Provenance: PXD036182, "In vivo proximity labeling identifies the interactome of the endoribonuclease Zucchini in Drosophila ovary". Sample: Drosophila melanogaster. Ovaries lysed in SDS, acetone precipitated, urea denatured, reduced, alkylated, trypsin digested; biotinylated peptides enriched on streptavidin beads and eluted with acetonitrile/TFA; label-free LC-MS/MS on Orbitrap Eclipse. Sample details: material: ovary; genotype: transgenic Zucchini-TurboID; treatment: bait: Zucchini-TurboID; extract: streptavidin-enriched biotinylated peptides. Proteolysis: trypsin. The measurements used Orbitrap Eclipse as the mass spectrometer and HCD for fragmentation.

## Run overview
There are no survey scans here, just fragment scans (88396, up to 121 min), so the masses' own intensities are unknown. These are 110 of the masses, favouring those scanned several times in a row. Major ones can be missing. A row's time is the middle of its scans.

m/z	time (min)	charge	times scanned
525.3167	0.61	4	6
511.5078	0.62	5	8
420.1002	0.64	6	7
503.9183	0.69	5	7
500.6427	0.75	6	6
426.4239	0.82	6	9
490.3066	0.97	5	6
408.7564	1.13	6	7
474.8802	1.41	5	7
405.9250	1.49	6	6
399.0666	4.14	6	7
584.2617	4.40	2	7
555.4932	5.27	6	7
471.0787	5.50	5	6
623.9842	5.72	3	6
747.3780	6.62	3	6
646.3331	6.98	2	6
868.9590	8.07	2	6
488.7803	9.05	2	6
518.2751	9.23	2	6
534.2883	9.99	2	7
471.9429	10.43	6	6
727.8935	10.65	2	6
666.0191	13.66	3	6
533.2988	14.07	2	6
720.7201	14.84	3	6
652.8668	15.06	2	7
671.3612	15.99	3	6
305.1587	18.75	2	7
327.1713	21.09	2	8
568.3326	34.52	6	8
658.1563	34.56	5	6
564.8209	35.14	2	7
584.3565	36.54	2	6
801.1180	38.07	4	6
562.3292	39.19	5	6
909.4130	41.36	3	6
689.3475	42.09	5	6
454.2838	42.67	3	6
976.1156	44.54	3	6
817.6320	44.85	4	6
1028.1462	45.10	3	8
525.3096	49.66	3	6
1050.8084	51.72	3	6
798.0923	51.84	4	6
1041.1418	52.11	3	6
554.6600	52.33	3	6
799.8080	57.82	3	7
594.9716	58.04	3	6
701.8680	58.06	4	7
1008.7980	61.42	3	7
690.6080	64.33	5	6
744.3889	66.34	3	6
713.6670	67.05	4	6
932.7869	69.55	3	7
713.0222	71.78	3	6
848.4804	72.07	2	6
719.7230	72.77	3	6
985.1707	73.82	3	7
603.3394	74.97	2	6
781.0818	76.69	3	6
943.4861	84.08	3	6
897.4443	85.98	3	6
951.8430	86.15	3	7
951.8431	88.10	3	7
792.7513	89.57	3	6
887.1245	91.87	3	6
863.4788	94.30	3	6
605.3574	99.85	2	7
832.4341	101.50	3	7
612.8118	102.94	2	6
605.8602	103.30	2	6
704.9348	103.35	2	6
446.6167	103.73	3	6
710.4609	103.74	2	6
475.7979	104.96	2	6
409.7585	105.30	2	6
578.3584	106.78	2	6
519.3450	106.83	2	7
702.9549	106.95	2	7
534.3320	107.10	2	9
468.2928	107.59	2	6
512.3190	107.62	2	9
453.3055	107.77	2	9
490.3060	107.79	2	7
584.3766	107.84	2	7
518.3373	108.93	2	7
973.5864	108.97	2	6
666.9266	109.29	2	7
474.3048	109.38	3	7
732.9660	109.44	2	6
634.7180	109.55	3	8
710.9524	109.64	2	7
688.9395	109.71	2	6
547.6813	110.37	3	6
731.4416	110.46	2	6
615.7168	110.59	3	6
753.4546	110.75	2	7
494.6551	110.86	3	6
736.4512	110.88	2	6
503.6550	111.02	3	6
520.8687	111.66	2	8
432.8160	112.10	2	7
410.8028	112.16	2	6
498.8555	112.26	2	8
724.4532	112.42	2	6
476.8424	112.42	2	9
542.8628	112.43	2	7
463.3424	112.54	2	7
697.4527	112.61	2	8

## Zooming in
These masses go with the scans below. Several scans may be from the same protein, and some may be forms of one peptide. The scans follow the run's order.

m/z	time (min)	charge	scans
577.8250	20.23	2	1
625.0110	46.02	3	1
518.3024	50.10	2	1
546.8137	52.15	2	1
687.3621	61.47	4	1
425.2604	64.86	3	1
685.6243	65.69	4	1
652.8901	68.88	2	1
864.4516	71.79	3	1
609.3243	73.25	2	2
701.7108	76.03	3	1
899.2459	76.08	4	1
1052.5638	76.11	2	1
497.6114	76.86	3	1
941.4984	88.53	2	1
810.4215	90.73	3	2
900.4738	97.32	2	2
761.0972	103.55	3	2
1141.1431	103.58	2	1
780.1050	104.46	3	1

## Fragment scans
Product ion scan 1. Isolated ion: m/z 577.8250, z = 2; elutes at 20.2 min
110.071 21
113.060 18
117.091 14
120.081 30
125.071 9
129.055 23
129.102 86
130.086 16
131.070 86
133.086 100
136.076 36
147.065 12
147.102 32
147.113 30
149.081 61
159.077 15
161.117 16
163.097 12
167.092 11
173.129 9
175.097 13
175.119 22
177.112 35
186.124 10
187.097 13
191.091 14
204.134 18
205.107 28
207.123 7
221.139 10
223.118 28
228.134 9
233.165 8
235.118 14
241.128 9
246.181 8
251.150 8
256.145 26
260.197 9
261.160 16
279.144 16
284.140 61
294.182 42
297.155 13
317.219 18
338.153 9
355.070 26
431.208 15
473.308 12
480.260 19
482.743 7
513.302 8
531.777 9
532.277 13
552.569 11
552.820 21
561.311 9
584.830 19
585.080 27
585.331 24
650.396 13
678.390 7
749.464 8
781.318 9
Annotated peaks: -
Peptide matches: no confident match

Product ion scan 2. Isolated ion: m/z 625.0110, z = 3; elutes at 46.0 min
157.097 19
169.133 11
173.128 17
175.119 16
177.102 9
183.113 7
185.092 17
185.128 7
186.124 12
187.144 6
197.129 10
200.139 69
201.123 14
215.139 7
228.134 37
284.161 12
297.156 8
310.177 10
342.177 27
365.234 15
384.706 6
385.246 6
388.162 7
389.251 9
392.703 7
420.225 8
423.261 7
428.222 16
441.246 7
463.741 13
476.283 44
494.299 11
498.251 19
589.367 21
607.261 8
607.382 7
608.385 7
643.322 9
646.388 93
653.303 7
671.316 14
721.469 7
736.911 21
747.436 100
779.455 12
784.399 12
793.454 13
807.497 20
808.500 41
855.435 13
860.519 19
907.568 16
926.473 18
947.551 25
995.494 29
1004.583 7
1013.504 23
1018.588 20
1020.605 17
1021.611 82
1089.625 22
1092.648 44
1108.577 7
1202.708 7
Annotated peaks: 175.12 is y1; 389.25 is y3; 476.28 is y4; 589.37 is y5; 646.39 is y6; 747.44 is y7; 860.52 is y8; 947.55 is y9; 1018.59 is y10; 1089.63 is y11; 1202.71 is y12; 185.09 is b2; 284.16 is b3; 671.32 is b6; 784.40 is b7; 392.70 is b7 2+; 855.44 is b8; 428.22 is b8 2+; 926.47 is b9; 463.74 is b9 2+; 1013.50 is b10; 186.12 is y3-H2O 2+; 653.30 is b6-H2O; 995.49 is b10-H2O; 498.25 is b10-H2O 2+; 1108.58 is b11-H2O; 157.10 is a2; 643.32 is a6; 169.13 is internal PV-CO; 173.13 is internal SL-CO; 183.11 is internal SL-H2O; 185.13 is internal LA; 187.14 is internal LT-CO; 197.13 is internal PV; 201.12 is internal SL; 215.14 is internal LT; 385.25 is internal LTGL; 388.16 is internal YSH
Peptide matches:
1. SPVYSHLAASLTGLSTIR, 0.99
From: RE10805p (CG7627-RA, B3DN70)

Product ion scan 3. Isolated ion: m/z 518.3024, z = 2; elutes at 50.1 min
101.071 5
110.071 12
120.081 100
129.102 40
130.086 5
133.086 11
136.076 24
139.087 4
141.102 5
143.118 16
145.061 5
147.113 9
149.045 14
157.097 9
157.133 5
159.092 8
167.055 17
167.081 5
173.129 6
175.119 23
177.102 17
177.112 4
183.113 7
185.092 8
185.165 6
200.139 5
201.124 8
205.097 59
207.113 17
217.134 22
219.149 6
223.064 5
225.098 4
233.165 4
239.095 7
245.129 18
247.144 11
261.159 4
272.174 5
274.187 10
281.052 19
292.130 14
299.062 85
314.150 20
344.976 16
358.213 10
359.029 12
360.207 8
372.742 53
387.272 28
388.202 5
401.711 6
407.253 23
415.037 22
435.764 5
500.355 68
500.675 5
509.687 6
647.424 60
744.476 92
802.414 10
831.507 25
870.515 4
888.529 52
Annotated peaks: 175.12 is y1; 274.19 is y2; 387.27 is y3; 500.36 is y4; 647.42 is y5; 744.48 is y6; 372.74 is y6 2+; 831.51 is y7; 888.53 is y8; 205.10 is b2; 292.13 is b3; 407.25 is y7-H2O 2+; 870.52 is y8-H2O; 435.76 is y8-H2O 2+; 177.10 is a2; 145.06 is internal GS; 157.10 is internal SP-CO; 167.08 is internal SP-H2O; 185.09 is internal SP; 217.13 is internal PF-CO; 233.17 is internal FL-CO; 245.13 is internal PF; 261.16 is internal FL; 358.21 is internal PFL; 120.08 is imm F
Peptide matches:
1. FGSPFLIVR, 0.99
From: Cytochrome c oxidase subunit 7C, mitochondrial (COX7C, Q7JW00)

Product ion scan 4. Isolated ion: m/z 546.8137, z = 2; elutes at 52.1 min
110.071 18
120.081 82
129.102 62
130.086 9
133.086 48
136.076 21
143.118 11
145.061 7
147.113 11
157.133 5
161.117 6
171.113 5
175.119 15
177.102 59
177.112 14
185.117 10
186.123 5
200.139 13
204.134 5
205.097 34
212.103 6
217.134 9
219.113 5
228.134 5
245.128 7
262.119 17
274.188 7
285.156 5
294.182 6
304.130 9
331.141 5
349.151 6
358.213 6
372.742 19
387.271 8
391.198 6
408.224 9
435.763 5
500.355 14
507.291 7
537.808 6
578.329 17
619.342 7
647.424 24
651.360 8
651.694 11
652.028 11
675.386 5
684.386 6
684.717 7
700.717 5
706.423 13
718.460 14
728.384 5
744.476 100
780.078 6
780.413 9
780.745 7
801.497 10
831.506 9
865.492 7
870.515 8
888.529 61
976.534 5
Compared with scan 3, this peptide measures about 57.02 Da heavier. Shared peaks include scan 3's y2, y3, y4, y5, y6, y6 2+, y7 and y8. Shifted by that mass: scan 3's b2 to 262.12 (b3 here), b3 to 349.15 (b4 here).
Annotated peaks: 175.12 is y1; 274.19 is y2; 387.27 is y3; 500.36 is y4; 647.42 is y5; 744.48 is y6; 372.74 is y6 2+; 831.51 is y7; 888.53 is y8; 205.10 is b2; 262.12 is b3; 349.15 is b4; 870.52 is y8-H2O; 435.76 is y8-H2O 2+; 331.14 is b4-H2O; 177.10 is a2; 537.81 is p-H2O 2+; 145.06 is internal GS; 217.13 is internal PF-CO; 245.13 is internal PF; 358.21 is internal PFL; 120.08 is imm F
Peptide matches:
1. GFGSPFLIVR, 0.99
From: Cytochrome c oxidase subunit 7C, mitochondrial (COX7C, Q7JW00)

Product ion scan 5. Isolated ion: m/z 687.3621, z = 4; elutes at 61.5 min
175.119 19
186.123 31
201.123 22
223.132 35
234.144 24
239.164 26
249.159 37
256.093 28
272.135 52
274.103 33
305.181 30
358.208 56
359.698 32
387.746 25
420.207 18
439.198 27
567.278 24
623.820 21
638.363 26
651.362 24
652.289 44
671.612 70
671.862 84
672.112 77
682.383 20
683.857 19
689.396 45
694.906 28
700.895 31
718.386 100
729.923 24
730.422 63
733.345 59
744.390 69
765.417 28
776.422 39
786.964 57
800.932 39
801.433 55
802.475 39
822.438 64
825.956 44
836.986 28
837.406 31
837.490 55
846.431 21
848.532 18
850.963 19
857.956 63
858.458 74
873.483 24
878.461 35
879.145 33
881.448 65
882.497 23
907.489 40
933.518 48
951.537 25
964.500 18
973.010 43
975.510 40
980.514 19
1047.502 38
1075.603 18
Annotated peaks: 733.35 is y7; 846.43 is y8; 1047.50 is y10; 272.14 is b2; 567.28 is b9 2+; 623.82 is b10 2+; 744.39 is b12 2+; 800.93 is b13 2+; 907.49 is b15 2+; 201.12 is y2-NH3; 878.46 is y16-H2O 2+; 801.43 is b13 2+ M+1
Peptide matches:
1. RDPRIFTSC(cam)LQLLVNSIDANNTAK, 0.90
From: Condensin complex subunit 1 (Cap-D2, Q9VAJ1)
Probably co-isolated: LYGKNILMVANEVGRLPPTFLDASK, 4+, precursor 687.38. Ions: 234.14 is y2; 305.18 is y3; 420.21 is y4; 689.40 is b6; 802.48 is b7; 933.52 is b8; 975.51 is y9

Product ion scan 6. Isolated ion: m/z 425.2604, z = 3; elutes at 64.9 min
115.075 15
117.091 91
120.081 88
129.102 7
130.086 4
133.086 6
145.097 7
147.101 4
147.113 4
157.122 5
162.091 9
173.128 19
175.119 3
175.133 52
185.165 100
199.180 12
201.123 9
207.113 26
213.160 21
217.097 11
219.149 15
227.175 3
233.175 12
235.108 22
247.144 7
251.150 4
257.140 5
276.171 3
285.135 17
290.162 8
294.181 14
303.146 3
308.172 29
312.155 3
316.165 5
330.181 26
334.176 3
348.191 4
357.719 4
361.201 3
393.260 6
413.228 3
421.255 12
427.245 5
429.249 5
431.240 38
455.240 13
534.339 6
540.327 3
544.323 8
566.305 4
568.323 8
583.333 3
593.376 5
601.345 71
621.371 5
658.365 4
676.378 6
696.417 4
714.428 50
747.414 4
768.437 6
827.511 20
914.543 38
Annotated peaks: 147.11 is y1; 294.18 is y2; 431.24 is y3; 544.32 is y4; 601.35 is y5; 714.43 is y6; 357.72 is y6 2+; 827.51 is y7; 914.54 is y8; 213.16 is b2; 129.10 is y1-H2O; 130.09 is y1-NH3; 276.17 is y2-H2O; 413.23 is y3-H2O; 429.25 is b4-H2O; 185.17 is a2; 173.13 is internal SL-CO; 199.18 is internal LI-CO; 201.12 is internal SL; 207.11 is internal FS-CO; 217.10 is internal FS-H2O; 219.15 is internal VF-CO; 227.18 is internal LI; 235.11 is internal FS; 247.14 is internal VF; 251.15 is internal LH; 257.14 is internal HF-CO; 285.14 is internal HF; 308.17 is internal GLH; 316.17 is internal VFS-H2O; 330.18 is internal FSL-H2O; 334.18 is internal VFS; 348.19 is internal FSL; 421.26 is internal IGLH; 455.24 is internal GLHF; 120.08 is imm F
Peptide matches:
1. LVFSLIGLHFK, 0.99
From: Protein mago nashi (mago, P49028)

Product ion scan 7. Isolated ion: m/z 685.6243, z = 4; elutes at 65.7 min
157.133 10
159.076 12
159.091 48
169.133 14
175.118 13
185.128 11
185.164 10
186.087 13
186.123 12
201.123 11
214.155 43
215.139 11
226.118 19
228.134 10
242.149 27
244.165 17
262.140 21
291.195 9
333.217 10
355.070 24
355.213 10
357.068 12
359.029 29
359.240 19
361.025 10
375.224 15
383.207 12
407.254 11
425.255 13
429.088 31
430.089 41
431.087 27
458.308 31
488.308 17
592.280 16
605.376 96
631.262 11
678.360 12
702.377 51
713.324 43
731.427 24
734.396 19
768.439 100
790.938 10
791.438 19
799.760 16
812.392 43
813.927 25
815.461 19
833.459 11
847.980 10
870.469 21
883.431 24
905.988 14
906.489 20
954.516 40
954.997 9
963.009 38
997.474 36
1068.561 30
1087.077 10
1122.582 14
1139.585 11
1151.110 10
Annotated peaks: 262.14 is y2; 375.22 is y3; 488.31 is y4; 731.43 is y7; 813.93 is y14 2+; 870.47 is y15 2+; 905.99 is y16 2+; 963.01 is y17 2+; 159.08 is b2; 702.38 is b8; 815.46 is b9; 186.09 is internal GAG; 906.49 is y16 2+ M+1
Peptide matches:
1. TGAGKSSLINALFRLSYNDGSVLIDK, 0.90
From: RE10805p (CG7627-RA, B3DN70)

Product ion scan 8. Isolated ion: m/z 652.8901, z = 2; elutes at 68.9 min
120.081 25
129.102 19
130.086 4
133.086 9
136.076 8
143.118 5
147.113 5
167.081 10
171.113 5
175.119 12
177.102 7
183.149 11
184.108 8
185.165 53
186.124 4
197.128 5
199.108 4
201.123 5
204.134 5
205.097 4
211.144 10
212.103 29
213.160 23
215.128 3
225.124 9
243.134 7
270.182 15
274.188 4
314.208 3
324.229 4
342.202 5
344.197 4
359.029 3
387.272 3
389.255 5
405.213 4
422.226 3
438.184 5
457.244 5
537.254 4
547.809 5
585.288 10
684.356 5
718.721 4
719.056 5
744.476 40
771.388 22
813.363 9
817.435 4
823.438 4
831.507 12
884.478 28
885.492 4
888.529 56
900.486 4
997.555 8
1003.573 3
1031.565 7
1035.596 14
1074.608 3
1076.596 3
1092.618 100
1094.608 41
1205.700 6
Against scan 4, the neutral mass is about 212.15 Da heavier. Recurring here: scan 4's y1, y2, y3, y6, y7 and y8.
Annotated peaks: 175.12 is y1; 274.19 is y2; 387.27 is y3; 744.48 is y6; 831.51 is y7; 888.53 is y8; 1035.60 is y9; 1092.62 is y10; 1205.70 is y11; 213.16 is b2; 270.18 is b3; 1074.61 is y10-H2O; 185.17 is a2; 143.12 is internal LG-CO; 171.11 is internal LG; 177.10 is internal GF-CO; 205.10 is internal GF; 120.08 is imm F
Peptide matches:
1. VLGFGSPFLIVR, 0.99
From: Cytochrome c oxidase subunit 7C, mitochondrial (COX7C, Q7JW00)

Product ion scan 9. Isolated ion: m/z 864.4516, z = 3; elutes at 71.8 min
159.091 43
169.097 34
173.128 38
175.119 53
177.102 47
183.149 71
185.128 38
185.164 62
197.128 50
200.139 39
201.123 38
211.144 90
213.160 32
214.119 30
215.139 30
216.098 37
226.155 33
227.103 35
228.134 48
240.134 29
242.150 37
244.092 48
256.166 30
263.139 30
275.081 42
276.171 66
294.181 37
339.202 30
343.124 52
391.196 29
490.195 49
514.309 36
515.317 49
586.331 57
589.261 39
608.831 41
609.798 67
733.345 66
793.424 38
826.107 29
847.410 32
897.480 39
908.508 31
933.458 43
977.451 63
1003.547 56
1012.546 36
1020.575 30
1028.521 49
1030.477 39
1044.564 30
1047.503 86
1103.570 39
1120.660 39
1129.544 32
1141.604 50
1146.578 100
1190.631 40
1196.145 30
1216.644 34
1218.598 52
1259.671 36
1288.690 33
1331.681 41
Annotated peaks: 733.35 is y7; 933.46 is y9; 1047.50 is y10; 1146.58 is y11; 1259.67 is y12; 793.42 is y21 3+; 977.45 is b8; 1218.60 is b10; 609.80 is b10 2+; 1331.68 is b11; 200.14 is y2-H2O; 201.12 is y2-NH3; 1030.48 is y10-NH3; 1129.54 is y11-NH3
Peptide matches:
1. DPRIFTSC(cam)LQLLVNSIDANNTAK isolated at M+1, 0.90
From: Condensin complex subunit 1 (Cap-D2, Q9VAJ1)

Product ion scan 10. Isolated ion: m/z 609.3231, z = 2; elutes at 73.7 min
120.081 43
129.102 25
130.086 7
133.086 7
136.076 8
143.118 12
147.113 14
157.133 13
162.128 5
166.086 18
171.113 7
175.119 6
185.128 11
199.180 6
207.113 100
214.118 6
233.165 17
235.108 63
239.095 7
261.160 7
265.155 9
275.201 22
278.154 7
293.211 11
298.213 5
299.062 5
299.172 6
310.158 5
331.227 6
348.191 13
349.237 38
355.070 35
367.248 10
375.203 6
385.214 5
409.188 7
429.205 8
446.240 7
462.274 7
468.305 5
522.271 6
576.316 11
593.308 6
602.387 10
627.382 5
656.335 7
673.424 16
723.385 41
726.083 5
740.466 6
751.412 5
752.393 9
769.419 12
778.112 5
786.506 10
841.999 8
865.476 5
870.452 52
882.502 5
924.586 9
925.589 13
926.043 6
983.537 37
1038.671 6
Annotated peaks: 147.11 is y1; 278.15 is y2; 462.27 is y4; 576.32 is y5; 723.39 is y6; 870.45 is y7; 983.54 is y8; 235.11 is b2; 348.19 is b3; 129.10 is y1-H2O; 130.09 is y1-NH3; 207.11 is a2; 233.17 is internal FL-CO; 261.16 is internal FL; 299.17 is internal NLA; 375.20 is internal FNL; 409.19 is internal FFN; 446.24 is internal FNLA; 522.27 is internal LFFN; 120.08 is imm F
Peptide matches:
1. SFLFFNLAMK, 0.99
From: RE10805p (CG7627-RA, B3DN70)
Probably co-isolated: ALLSKGLGLAIIAGSVLVK, 3+, precursor 608.40. Ions: 185.13 is b2; 298.21 is b3; 602.39 is y6; 673.42 is y7; 740.47 is b8; 786.51 is y8; 924.59 is b10

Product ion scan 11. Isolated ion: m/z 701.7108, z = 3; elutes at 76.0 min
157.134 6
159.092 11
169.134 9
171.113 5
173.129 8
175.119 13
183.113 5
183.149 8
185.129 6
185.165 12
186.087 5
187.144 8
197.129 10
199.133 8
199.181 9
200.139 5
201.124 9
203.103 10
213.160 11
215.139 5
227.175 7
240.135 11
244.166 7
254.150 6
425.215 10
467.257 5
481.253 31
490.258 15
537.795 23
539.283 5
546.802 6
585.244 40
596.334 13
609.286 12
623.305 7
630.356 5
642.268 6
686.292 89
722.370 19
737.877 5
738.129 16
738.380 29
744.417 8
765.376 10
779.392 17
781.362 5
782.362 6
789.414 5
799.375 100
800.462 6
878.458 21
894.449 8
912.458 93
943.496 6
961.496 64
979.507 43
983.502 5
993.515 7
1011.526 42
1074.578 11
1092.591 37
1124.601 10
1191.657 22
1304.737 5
Annotated peaks: 175.12 is y1; 425.22 is y3; 585.24 is y4; 686.29 is y5; 799.38 is y6; 912.46 is y7; 1011.53 is y8; 1124.60 is y9; 623.31 is b6; 722.37 is b7; 779.39 is b8; 878.46 is b9; 979.51 is b10; 1092.59 is b11; 1191.66 is b12; 1304.74 is b13; 781.36 is y6-H2O; 894.45 is y7-H2O; 993.52 is y8-H2O; 961.50 is b10-H2O; 1074.58 is b11-H2O; 183.15 is a2; 171.11 is internal AV; 173.13 is internal VT-CO; 183.11 is internal VT-H2O; 185.17 is internal IV-CO; 187.14 is internal TI-CO; 197.13 is internal TI-H2O; 199.18 is internal LL-CO; 201.12 is internal VT; 213.16 is internal IV; 215.14 is internal TI; 227.18 is internal LL; 539.28 is internal PDAVGV; 609.29 is internal PEPDAV
Peptide matches:
1. IPEPDAVGVTIVLLTC(cam)SYR, 0.98
From: Histone chaperone asf1 (asf1, Q9V464)

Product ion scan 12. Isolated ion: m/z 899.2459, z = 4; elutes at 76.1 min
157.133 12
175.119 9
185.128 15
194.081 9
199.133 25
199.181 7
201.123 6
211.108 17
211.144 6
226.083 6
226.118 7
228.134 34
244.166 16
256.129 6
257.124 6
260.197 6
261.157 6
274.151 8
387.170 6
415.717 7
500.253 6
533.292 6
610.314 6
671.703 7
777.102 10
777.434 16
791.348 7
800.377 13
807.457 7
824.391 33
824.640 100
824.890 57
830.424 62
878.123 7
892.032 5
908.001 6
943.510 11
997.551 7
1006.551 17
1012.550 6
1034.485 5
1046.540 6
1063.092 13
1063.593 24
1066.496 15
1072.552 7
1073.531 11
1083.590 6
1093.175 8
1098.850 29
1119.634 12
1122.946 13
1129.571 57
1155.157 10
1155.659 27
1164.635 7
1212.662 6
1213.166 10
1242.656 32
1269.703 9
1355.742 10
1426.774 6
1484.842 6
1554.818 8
Annotated peaks: 260.20 is y2; 533.29 is y5; 830.42 is y8; 415.72 is y8 2+; 943.51 is y9; 1072.55 is y10; 1129.57 is y11; 1242.66 is y12; 1355.74 is y13; 1426.77 is y14; 1122.95 is y34 3+; 228.13 is b2; 211.11 is b2-NH3; 256.13 is internal PGT; 387.17 is internal PGTM; 500.25 is internal PGTML
Peptide matches:
1. VQPGTMLGIVGRTGSGKSSLIQAILGELPAESGEIK, 0.90
From: RE10805p (CG7627-RA, B3DN70)

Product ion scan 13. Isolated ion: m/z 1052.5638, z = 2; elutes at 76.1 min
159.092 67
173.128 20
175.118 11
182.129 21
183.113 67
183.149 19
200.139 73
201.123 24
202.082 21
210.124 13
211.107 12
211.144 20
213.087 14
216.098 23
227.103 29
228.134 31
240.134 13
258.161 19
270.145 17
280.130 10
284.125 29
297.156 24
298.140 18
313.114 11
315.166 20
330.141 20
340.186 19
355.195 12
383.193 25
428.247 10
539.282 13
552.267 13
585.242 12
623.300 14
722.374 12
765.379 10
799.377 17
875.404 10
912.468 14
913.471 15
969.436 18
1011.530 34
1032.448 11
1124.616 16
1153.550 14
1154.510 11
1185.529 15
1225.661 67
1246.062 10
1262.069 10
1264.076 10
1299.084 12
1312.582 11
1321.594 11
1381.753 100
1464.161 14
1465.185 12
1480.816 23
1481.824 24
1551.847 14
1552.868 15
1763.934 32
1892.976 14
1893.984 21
Annotated peaks: 175.12 is y1; 585.24 is y4; 799.38 is y6; 912.47 is y7; 1011.53 is y8; 1124.62 is y9; 1225.66 is y10; 1381.75 is y12; 1480.82 is y13; 1551.85 is y14; 1763.93 is y16; 1892.98 is y17; 211.14 is b2; 340.19 is b3; 552.27 is b5; 623.30 is b6; 722.37 is b7; 183.15 is a2; 228.13 is internal AVG; 284.13 is internal PDA; 383.19 is internal PDAV; 539.28 is internal PDAVGV; 913.47 is y7 M+1; 1481.82 is y13 M+1; 1893.98 is y17 M+1
Peptide matches:
1. IPEPDAVGVTIVLLTC(cam)SYR isolated at M+1, 0.99
From: Histone chaperone asf1 (asf1, Q9V464)

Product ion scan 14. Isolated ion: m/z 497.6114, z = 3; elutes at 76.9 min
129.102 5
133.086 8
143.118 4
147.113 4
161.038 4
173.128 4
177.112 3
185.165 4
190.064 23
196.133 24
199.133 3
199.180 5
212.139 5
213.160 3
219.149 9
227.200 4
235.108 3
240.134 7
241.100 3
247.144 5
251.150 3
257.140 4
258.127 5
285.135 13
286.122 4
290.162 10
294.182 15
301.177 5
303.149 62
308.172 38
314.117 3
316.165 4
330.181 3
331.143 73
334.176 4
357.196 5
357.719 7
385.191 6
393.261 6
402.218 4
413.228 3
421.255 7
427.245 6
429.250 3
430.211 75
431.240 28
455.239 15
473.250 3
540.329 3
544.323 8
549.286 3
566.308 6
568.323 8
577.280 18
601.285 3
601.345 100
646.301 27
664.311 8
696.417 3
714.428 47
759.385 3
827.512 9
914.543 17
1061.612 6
Relative to scan 6, the neutral mass is about 217.05 Da heavier. Shared peaks include scan 6's y2, y3, y4, y5, y6, y6 2+, y7 and y8. Moved by the same mass: scan 6's b2 to 430.21 (b3 here).
Annotated peaks: 147.11 is y1; 294.18 is y2; 431.24 is y3; 544.32 is y4; 601.35 is y5; 301.18 is y5 2+; 714.43 is y6; 357.72 is y6 2+; 827.51 is y7; 914.54 is y8; 1061.61 is y9; 331.14 is b2; 430.21 is b3; 577.28 is b4; 664.31 is b5; 129.10 is y1-H2O; 413.23 is y3-H2O; 646.30 is b5-H2O; 759.39 is b6-H2O; 190.06 is a1; 303.15 is a2; 402.22 is a3; 549.29 is a4; 185.17 is internal LV-CO; 213.16 is internal LV; 219.15 is internal VF-CO; 235.11 is internal FS; 247.14 is internal VF; 251.15 is internal LH; 257.14 is internal HF-CO; 285.14 is internal HF; 308.17 is internal GLH; 316.17 is internal VFS-H2O; 334.18 is internal VFS; 421.26 is internal IGLH; 455.24 is internal GLHF
Peptide matches:
1. (cam)-C(cam)LVFSLIGLHFK, 0.75
From: Protein mago nashi (mago, P49028), if the peptide is right

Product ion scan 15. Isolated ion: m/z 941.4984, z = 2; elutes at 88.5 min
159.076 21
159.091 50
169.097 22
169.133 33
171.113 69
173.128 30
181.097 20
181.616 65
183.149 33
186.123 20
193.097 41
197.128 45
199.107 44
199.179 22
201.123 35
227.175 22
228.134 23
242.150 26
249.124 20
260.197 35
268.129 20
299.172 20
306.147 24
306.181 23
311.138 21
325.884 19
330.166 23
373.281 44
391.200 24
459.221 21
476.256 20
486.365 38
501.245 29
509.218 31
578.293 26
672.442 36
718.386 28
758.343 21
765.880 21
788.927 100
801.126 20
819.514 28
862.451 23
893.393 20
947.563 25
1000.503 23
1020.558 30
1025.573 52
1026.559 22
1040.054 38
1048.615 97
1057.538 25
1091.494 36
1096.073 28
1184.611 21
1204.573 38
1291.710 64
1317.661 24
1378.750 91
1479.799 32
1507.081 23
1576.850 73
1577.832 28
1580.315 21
Annotated peaks: 260.20 is y2; 373.28 is y3; 486.37 is y4; 672.44 is y5; 819.51 is y6; 947.56 is y7; 1048.62 is y8; 1291.71 is y10; 1378.75 is y11; 1479.80 is y12; 1576.85 is y13; 788.93 is y13 2+; 862.45 is y14 2+; 159.08 is b2; 306.15 is b3; 159.09 is imm W
Peptide matches:
1. TGFPTSGWTQFWILLK, 0.99
From: ABC transporter (Atet, Q9UAF0)

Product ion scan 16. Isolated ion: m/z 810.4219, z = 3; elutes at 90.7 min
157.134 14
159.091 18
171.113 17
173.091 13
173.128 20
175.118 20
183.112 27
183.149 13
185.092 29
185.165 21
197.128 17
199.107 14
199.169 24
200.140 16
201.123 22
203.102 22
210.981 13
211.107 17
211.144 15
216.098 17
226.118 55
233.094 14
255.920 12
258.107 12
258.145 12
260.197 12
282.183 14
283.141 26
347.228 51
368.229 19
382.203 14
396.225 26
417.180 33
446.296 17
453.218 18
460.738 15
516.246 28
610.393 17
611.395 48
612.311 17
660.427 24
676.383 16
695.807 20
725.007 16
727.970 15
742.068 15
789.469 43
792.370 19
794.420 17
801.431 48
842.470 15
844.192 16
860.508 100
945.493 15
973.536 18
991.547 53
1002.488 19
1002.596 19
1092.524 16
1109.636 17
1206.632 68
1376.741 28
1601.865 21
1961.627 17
Annotated peaks: 260.20 is y2; 347.23 is y3; 446.30 is y4; 660.43 is y6; 789.47 is y7; 860.51 is y8; 991.55 is y9; 1206.63 is y11; 1376.74 is y13; 1601.87 is y15; 801.43 is y15 2+; 203.10 is b2; 973.54 is y9-H2O; 185.09 is b2-H2O; 417.18 is b4-H2O; 516.25 is b5-H2O; 1092.52 is b10-H2O; 171.11 is internal GI; 173.13 is internal TV-CO; 183.11 is internal TV-H2O; 201.12 is internal TV; 216.10 is internal SQ; 226.12 is internal PQ; 233.09 is internal TM; 258.15 is internal GIS; 283.14 is internal PQG; 396.23 is internal PQGI
Peptide matches:
1. TTMTVFFPQGISQMAETLVSIK, 0.99
From: RE10805p (CG7627-RA, B3DN70)

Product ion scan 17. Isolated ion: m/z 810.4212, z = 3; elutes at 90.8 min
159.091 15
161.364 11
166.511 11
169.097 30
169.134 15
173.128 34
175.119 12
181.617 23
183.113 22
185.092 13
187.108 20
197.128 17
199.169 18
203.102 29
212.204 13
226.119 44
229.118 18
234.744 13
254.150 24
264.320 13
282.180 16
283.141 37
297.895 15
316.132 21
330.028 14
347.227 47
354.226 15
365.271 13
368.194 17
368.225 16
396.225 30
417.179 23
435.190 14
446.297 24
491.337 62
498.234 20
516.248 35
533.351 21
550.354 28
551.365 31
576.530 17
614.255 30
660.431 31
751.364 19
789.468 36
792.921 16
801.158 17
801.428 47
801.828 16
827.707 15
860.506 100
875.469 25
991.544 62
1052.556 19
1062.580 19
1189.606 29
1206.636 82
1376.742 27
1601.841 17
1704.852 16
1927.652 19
The same precursor as scan 16 and at about the same time. The peaks in common include that scan's y6, y7, y8, y9, y11, y13, y15 and y15 2+.
Annotated peaks: 347.23 is y3; 446.30 is y4; 660.43 is y6; 789.47 is y7; 860.51 is y8; 991.54 is y9; 1206.64 is y11; 1376.74 is y13; 1601.84 is y15; 801.43 is y15 2+; 203.10 is b2; 435.19 is b4; 1189.61 is y11-NH3; 792.92 is y15-NH3 2+; 185.09 is b2-H2O; 316.13 is b3-H2O; 417.18 is b4-H2O; 516.25 is b5-H2O; 169.10 is internal VS-H2O; 187.11 is internal VS; 226.12 is internal PQ; 283.14 is internal PQG; 396.23 is internal PQGI
Peptide matches:
1. TTMTVFFPQGISQMAETLVSIK, 0.99
From: RE10805p (CG7627-RA, B3DN70)

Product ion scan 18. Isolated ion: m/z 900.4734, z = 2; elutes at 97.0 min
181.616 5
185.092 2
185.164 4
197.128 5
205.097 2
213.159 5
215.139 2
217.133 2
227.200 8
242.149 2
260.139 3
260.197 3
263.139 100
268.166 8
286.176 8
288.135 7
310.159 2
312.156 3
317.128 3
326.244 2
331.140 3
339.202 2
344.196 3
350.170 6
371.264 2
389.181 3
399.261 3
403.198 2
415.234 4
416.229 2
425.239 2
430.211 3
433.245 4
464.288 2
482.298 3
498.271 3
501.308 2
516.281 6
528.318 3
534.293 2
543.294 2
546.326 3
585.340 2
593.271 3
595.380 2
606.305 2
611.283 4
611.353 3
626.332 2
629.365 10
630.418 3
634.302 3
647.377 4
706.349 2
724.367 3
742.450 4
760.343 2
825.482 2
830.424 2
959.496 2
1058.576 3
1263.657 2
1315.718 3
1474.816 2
Annotated peaks: 263.14 is y2; 350.17 is y3; 611.28 is y6; 724.37 is y7; 215.14 is b2; 286.18 is b3; 399.26 is b4; 546.33 is b5; 647.38 is b6; 389.18 is y4-H2O; 593.27 is y6-H2O; 706.35 is y7-H2O; 197.13 is b2-H2O; 268.17 is b3-H2O; 528.32 is b5-H2O; 629.37 is b6-H2O; 742.45 is b7-H2O; 959.50 is b9-H2O; 1058.58 is b10-H2O; 371.26 is a4; 185.09 is internal SP; 185.16 is internal VL-CO; 205.10 is internal GF; 213.16 is internal VL; 317.13 is internal GC(cam)V; 430.21 is internal IGC(cam)V; 433.25 is internal TALF
Peptide matches:
1. ITALFTIGC(cam)VLGFGSPF, 0.99
From: Cytochrome c oxidase subunit 7C, mitochondrial (COX7C, Q7JW00)

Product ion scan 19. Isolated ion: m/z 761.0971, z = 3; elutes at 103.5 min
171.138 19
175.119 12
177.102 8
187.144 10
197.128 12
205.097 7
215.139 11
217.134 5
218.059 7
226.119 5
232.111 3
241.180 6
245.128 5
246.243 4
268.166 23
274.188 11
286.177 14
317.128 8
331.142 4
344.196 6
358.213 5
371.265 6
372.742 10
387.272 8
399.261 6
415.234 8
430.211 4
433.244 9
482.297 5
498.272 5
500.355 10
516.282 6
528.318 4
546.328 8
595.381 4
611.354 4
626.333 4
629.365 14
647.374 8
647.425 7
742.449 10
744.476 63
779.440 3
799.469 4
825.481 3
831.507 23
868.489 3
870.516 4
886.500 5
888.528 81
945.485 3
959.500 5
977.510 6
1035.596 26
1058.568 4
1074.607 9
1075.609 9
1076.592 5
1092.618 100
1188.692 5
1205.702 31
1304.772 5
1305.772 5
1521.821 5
Against scan 18, this peptide measures about 481.34 Da heavier. Recurring here: scan 18's b2, b3, b4, b5 and b6. Moved by the same mass: scan 18's y2 to 744.48 (y6 here), y3 to 831.51 (y7 here), y6 to 1092.62 (y10 here), y7 to 1205.70 (y11 here).
Annotated peaks: 175.12 is y1; 274.19 is y2; 387.27 is y3; 500.36 is y4; 647.43 is y5; 744.48 is y6; 372.74 is y6 2+; 831.51 is y7; 888.53 is y8; 1035.60 is y9; 1092.62 is y10; 1205.70 is y11; 1304.77 is y12; 1521.82 is y14; 868.49 is y16 2+; 215.14 is b2; 286.18 is b3; 399.26 is b4; 546.33 is b5; 647.37 is b6; 977.51 is b9; 870.52 is y8-H2O; 1074.61 is y10-H2O; 197.13 is b2-H2O; 268.17 is b3-H2O; 528.32 is b5-H2O; 629.37 is b6-H2O; 742.45 is b7-H2O; 799.47 is b8-H2O; 959.50 is b9-H2O; 1058.57 is b10-H2O; 187.14 is a2; 371.27 is a4; 177.10 is internal GF-CO; 205.10 is internal GF; 217.13 is internal PF-CO; 218.06 is internal GC(cam); 245.13 is internal PF; 317.13 is internal GC(cam)V; 331.14 is internal IGC(cam); 358.21 is internal PFL; 430.21 is internal IGC(cam)V; 433.24 is internal TALF; 1075.61 is y10-H2O M+1; 1305.77 is y12 M+1
Peptide matches:
1. ITALFTIGC(cam)VLGFGSPFLIVR, 0.99
From: Cytochrome c oxidase subunit 7C, mitochondrial (COX7C, Q7JW00)

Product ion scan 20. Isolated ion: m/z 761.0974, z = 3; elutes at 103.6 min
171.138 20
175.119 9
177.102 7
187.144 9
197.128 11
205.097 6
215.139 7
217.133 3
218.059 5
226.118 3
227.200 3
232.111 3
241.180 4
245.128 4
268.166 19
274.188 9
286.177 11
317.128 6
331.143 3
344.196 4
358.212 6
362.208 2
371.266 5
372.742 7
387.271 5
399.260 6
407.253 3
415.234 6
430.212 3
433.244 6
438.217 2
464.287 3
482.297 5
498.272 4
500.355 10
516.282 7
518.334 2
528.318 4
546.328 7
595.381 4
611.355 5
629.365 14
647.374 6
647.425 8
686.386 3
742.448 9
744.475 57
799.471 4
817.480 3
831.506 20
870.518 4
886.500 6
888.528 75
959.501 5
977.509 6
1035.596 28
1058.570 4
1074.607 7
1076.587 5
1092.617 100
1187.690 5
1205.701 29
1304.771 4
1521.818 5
The same precursor as scan 19 and at about the same time. Recurring here: scan 19's y6 2+, y7, y8, y9, y10, y11, y12 and y14.
Annotated peaks: 175.12 is y1; 274.19 is y2; 387.27 is y3; 500.36 is y4; 647.43 is y5; 744.48 is y6; 372.74 is y6 2+; 831.51 is y7; 888.53 is y8; 1035.60 is y9; 1092.62 is y10; 1205.70 is y11; 1304.77 is y12; 1521.82 is y14; 215.14 is b2; 286.18 is b3; 399.26 is b4; 546.33 is b5; 647.37 is b6; 817.48 is b8; 977.51 is b9; 1076.59 is b10; 407.25 is y7-H2O 2+; 870.52 is y8-H2O; 1074.61 is y10-H2O; 1187.69 is y11-H2O; 197.13 is b2-H2O; 268.17 is b3-H2O; 528.32 is b5-H2O; 629.37 is b6-H2O; 742.45 is b7-H2O; 799.47 is b8-H2O; 959.50 is b9-H2O; 1058.57 is b10-H2O; 187.14 is a2; 371.27 is a4; 518.33 is a5; 177.10 is internal GF-CO; 205.10 is internal GF; 217.13 is internal PF-CO; 218.06 is internal GC(cam); 245.13 is internal PF; 317.13 is internal GC(cam)V; 331.14 is internal IGC(cam); 344.20 is internal LFT-H2O; 358.21 is internal PFL; 362.21 is internal LFT; 430.21 is internal IGC(cam)V; 433.24 is internal TALF
Peptide matches:
1. ITALFTIGC(cam)VLGFGSPFLIVR, 0.99
From: Cytochrome c oxidase subunit 7C, mitochondrial (COX7C, Q7JW00)

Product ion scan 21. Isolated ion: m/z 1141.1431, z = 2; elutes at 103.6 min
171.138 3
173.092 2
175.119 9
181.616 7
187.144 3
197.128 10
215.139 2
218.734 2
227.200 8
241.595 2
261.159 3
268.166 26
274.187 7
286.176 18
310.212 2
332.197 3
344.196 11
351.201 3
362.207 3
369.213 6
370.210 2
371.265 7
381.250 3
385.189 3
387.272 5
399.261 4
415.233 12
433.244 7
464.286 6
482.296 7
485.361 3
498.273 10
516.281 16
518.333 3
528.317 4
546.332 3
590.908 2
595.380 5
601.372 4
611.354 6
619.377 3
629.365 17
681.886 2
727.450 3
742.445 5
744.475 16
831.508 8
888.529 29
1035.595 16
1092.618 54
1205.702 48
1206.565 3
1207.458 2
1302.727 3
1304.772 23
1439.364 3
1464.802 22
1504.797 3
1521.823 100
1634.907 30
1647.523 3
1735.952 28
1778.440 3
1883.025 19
Same neutral mass as scan 20, in a different charge state and at about the same time. Recurring here: that scan's y6, y7, y8, y9, y10, y11, y12 and y14.
Annotated peaks: 175.12 is y1; 274.19 is y2; 387.27 is y3; 744.48 is y6; 831.51 is y7; 888.53 is y8; 1035.60 is y9; 1092.62 is y10; 1205.70 is y11; 1304.77 is y12; 1464.80 is y13; 1521.82 is y14; 1634.91 is y15; 1735.95 is y16; 1883.03 is y17; 215.14 is b2; 286.18 is b3; 399.26 is b4; 546.33 is b5; 727.45 is y6-NH3; 1504.80 is y14-NH3; 197.13 is b2-H2O; 268.17 is b3-H2O; 381.25 is b4-H2O; 528.32 is b5-H2O; 629.37 is b6-H2O; 742.45 is b7-H2O; 187.14 is a2; 371.27 is a4; 518.33 is a5; 173.09 is internal TA; 261.16 is internal LF; 332.20 is internal ALF; 344.20 is internal LFT-H2O; 362.21 is internal LFT; 433.24 is internal TALF
Peptide matches:
1. ITALFTIGC(cam)VLGFGSPFLIVR, 0.99
From: Cytochrome c oxidase subunit 7C, mitochondrial (COX7C, Q7JW00)

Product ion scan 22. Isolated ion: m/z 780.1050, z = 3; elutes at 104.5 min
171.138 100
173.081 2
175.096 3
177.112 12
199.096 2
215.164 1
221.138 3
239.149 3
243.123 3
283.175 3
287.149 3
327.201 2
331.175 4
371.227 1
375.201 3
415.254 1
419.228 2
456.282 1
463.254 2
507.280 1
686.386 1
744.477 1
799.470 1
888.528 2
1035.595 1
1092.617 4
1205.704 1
Annotated peaks: 744.48 is y6; 888.53 is y8; 1035.60 is y9; 1092.62 is y10; 1205.70 is y11; 456.28 is b4; 686.39 is b6-H2O; 799.47 is b7-H2O
Peptide matches:
1. (cam)-ITALFTIGC(cam)VLGFGSPFLIVR, 0.35
From: Cytochrome c oxidase subunit 7C, mitochondrial (COX7C, Q7JW00), if the peptide is right

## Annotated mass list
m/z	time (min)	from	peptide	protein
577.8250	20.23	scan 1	not assigned	-
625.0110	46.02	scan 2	SPVYSHLAASLTGLSTIR	RE10805p (B3DN70)
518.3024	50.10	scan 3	FGSPFLIVR	COX7C
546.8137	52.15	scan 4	GFGSPFLIVR	COX7C
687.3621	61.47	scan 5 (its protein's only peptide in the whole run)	RDPRIFTSC(cam)LQLLVNSIDANNTAK	Cap-D2 (rests on one peptide)
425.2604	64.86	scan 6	LVFSLIGLHFK	mago
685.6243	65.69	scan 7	TGAGKSSLINALFRLSYNDGSVLIDK	RE10805p (B3DN70)
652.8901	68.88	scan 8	VLGFGSPFLIVR	COX7C
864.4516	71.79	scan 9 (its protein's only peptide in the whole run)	DPRIFTSC(cam)LQLLVNSIDANNTAK isolated at M+1	Cap-D2 (rests on one peptide)
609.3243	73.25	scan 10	SFLFFNLAMK	RE10805p (B3DN70)
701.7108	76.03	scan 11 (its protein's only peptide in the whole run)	IPEPDAVGVTIVLLTC(cam)SYR	asf1 (rests on one peptide)
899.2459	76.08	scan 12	VQPGTMLGIVGRTGSGKSSLIQAILGELPAESGEIK	RE10805p (B3DN70)
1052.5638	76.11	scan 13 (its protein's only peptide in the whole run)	IPEPDAVGVTIVLLTC(cam)SYR isolated at M+1	asf1 (rests on one peptide)
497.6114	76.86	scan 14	(cam)-C(cam)LVFSLIGLHFK (uncertain)	mago, if the peptide is right
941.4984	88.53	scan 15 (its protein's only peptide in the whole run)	TGFPTSGWTQFWILLK	Atet (rests on one peptide)
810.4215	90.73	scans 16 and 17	TTMTVFFPQGISQMAETLVSIK	RE10805p (B3DN70)
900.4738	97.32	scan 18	ITALFTIGC(cam)VLGFGSPF	COX7C
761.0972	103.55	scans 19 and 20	ITALFTIGC(cam)VLGFGSPFLIVR	COX7C
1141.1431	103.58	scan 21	ITALFTIGC(cam)VLGFGSPFLIVR	COX7C
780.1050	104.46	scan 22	(cam)-ITALFTIGC(cam)VLGFGSPFLIVR (only a guess)	COX7C, if the peptide is right

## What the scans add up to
- Scans 2, 7, 10, 12, 16 and 17: 5 peptides of RE10805p (CG7627-RA, B3DN70). These scans cover residues 358-379, 470-505, 832-841, 947-964 and 1129-1154 of its 1355 residues.
- Scans 3, 4, 8, 18, 19, 20 and 21: 5 peptides of Cytochrome c oxidase subunit 7C, mitochondrial (COX7C, Q7JW00). These scans cover residues 40-60 of its 66 residues. Scan 22 may belong here too.
- Scans 5 and 9: 2 peptides of Condensin complex subunit 1 (Cap-D2, Q9VAJ1). These scans cover residues 772-795 of its 1380 residues.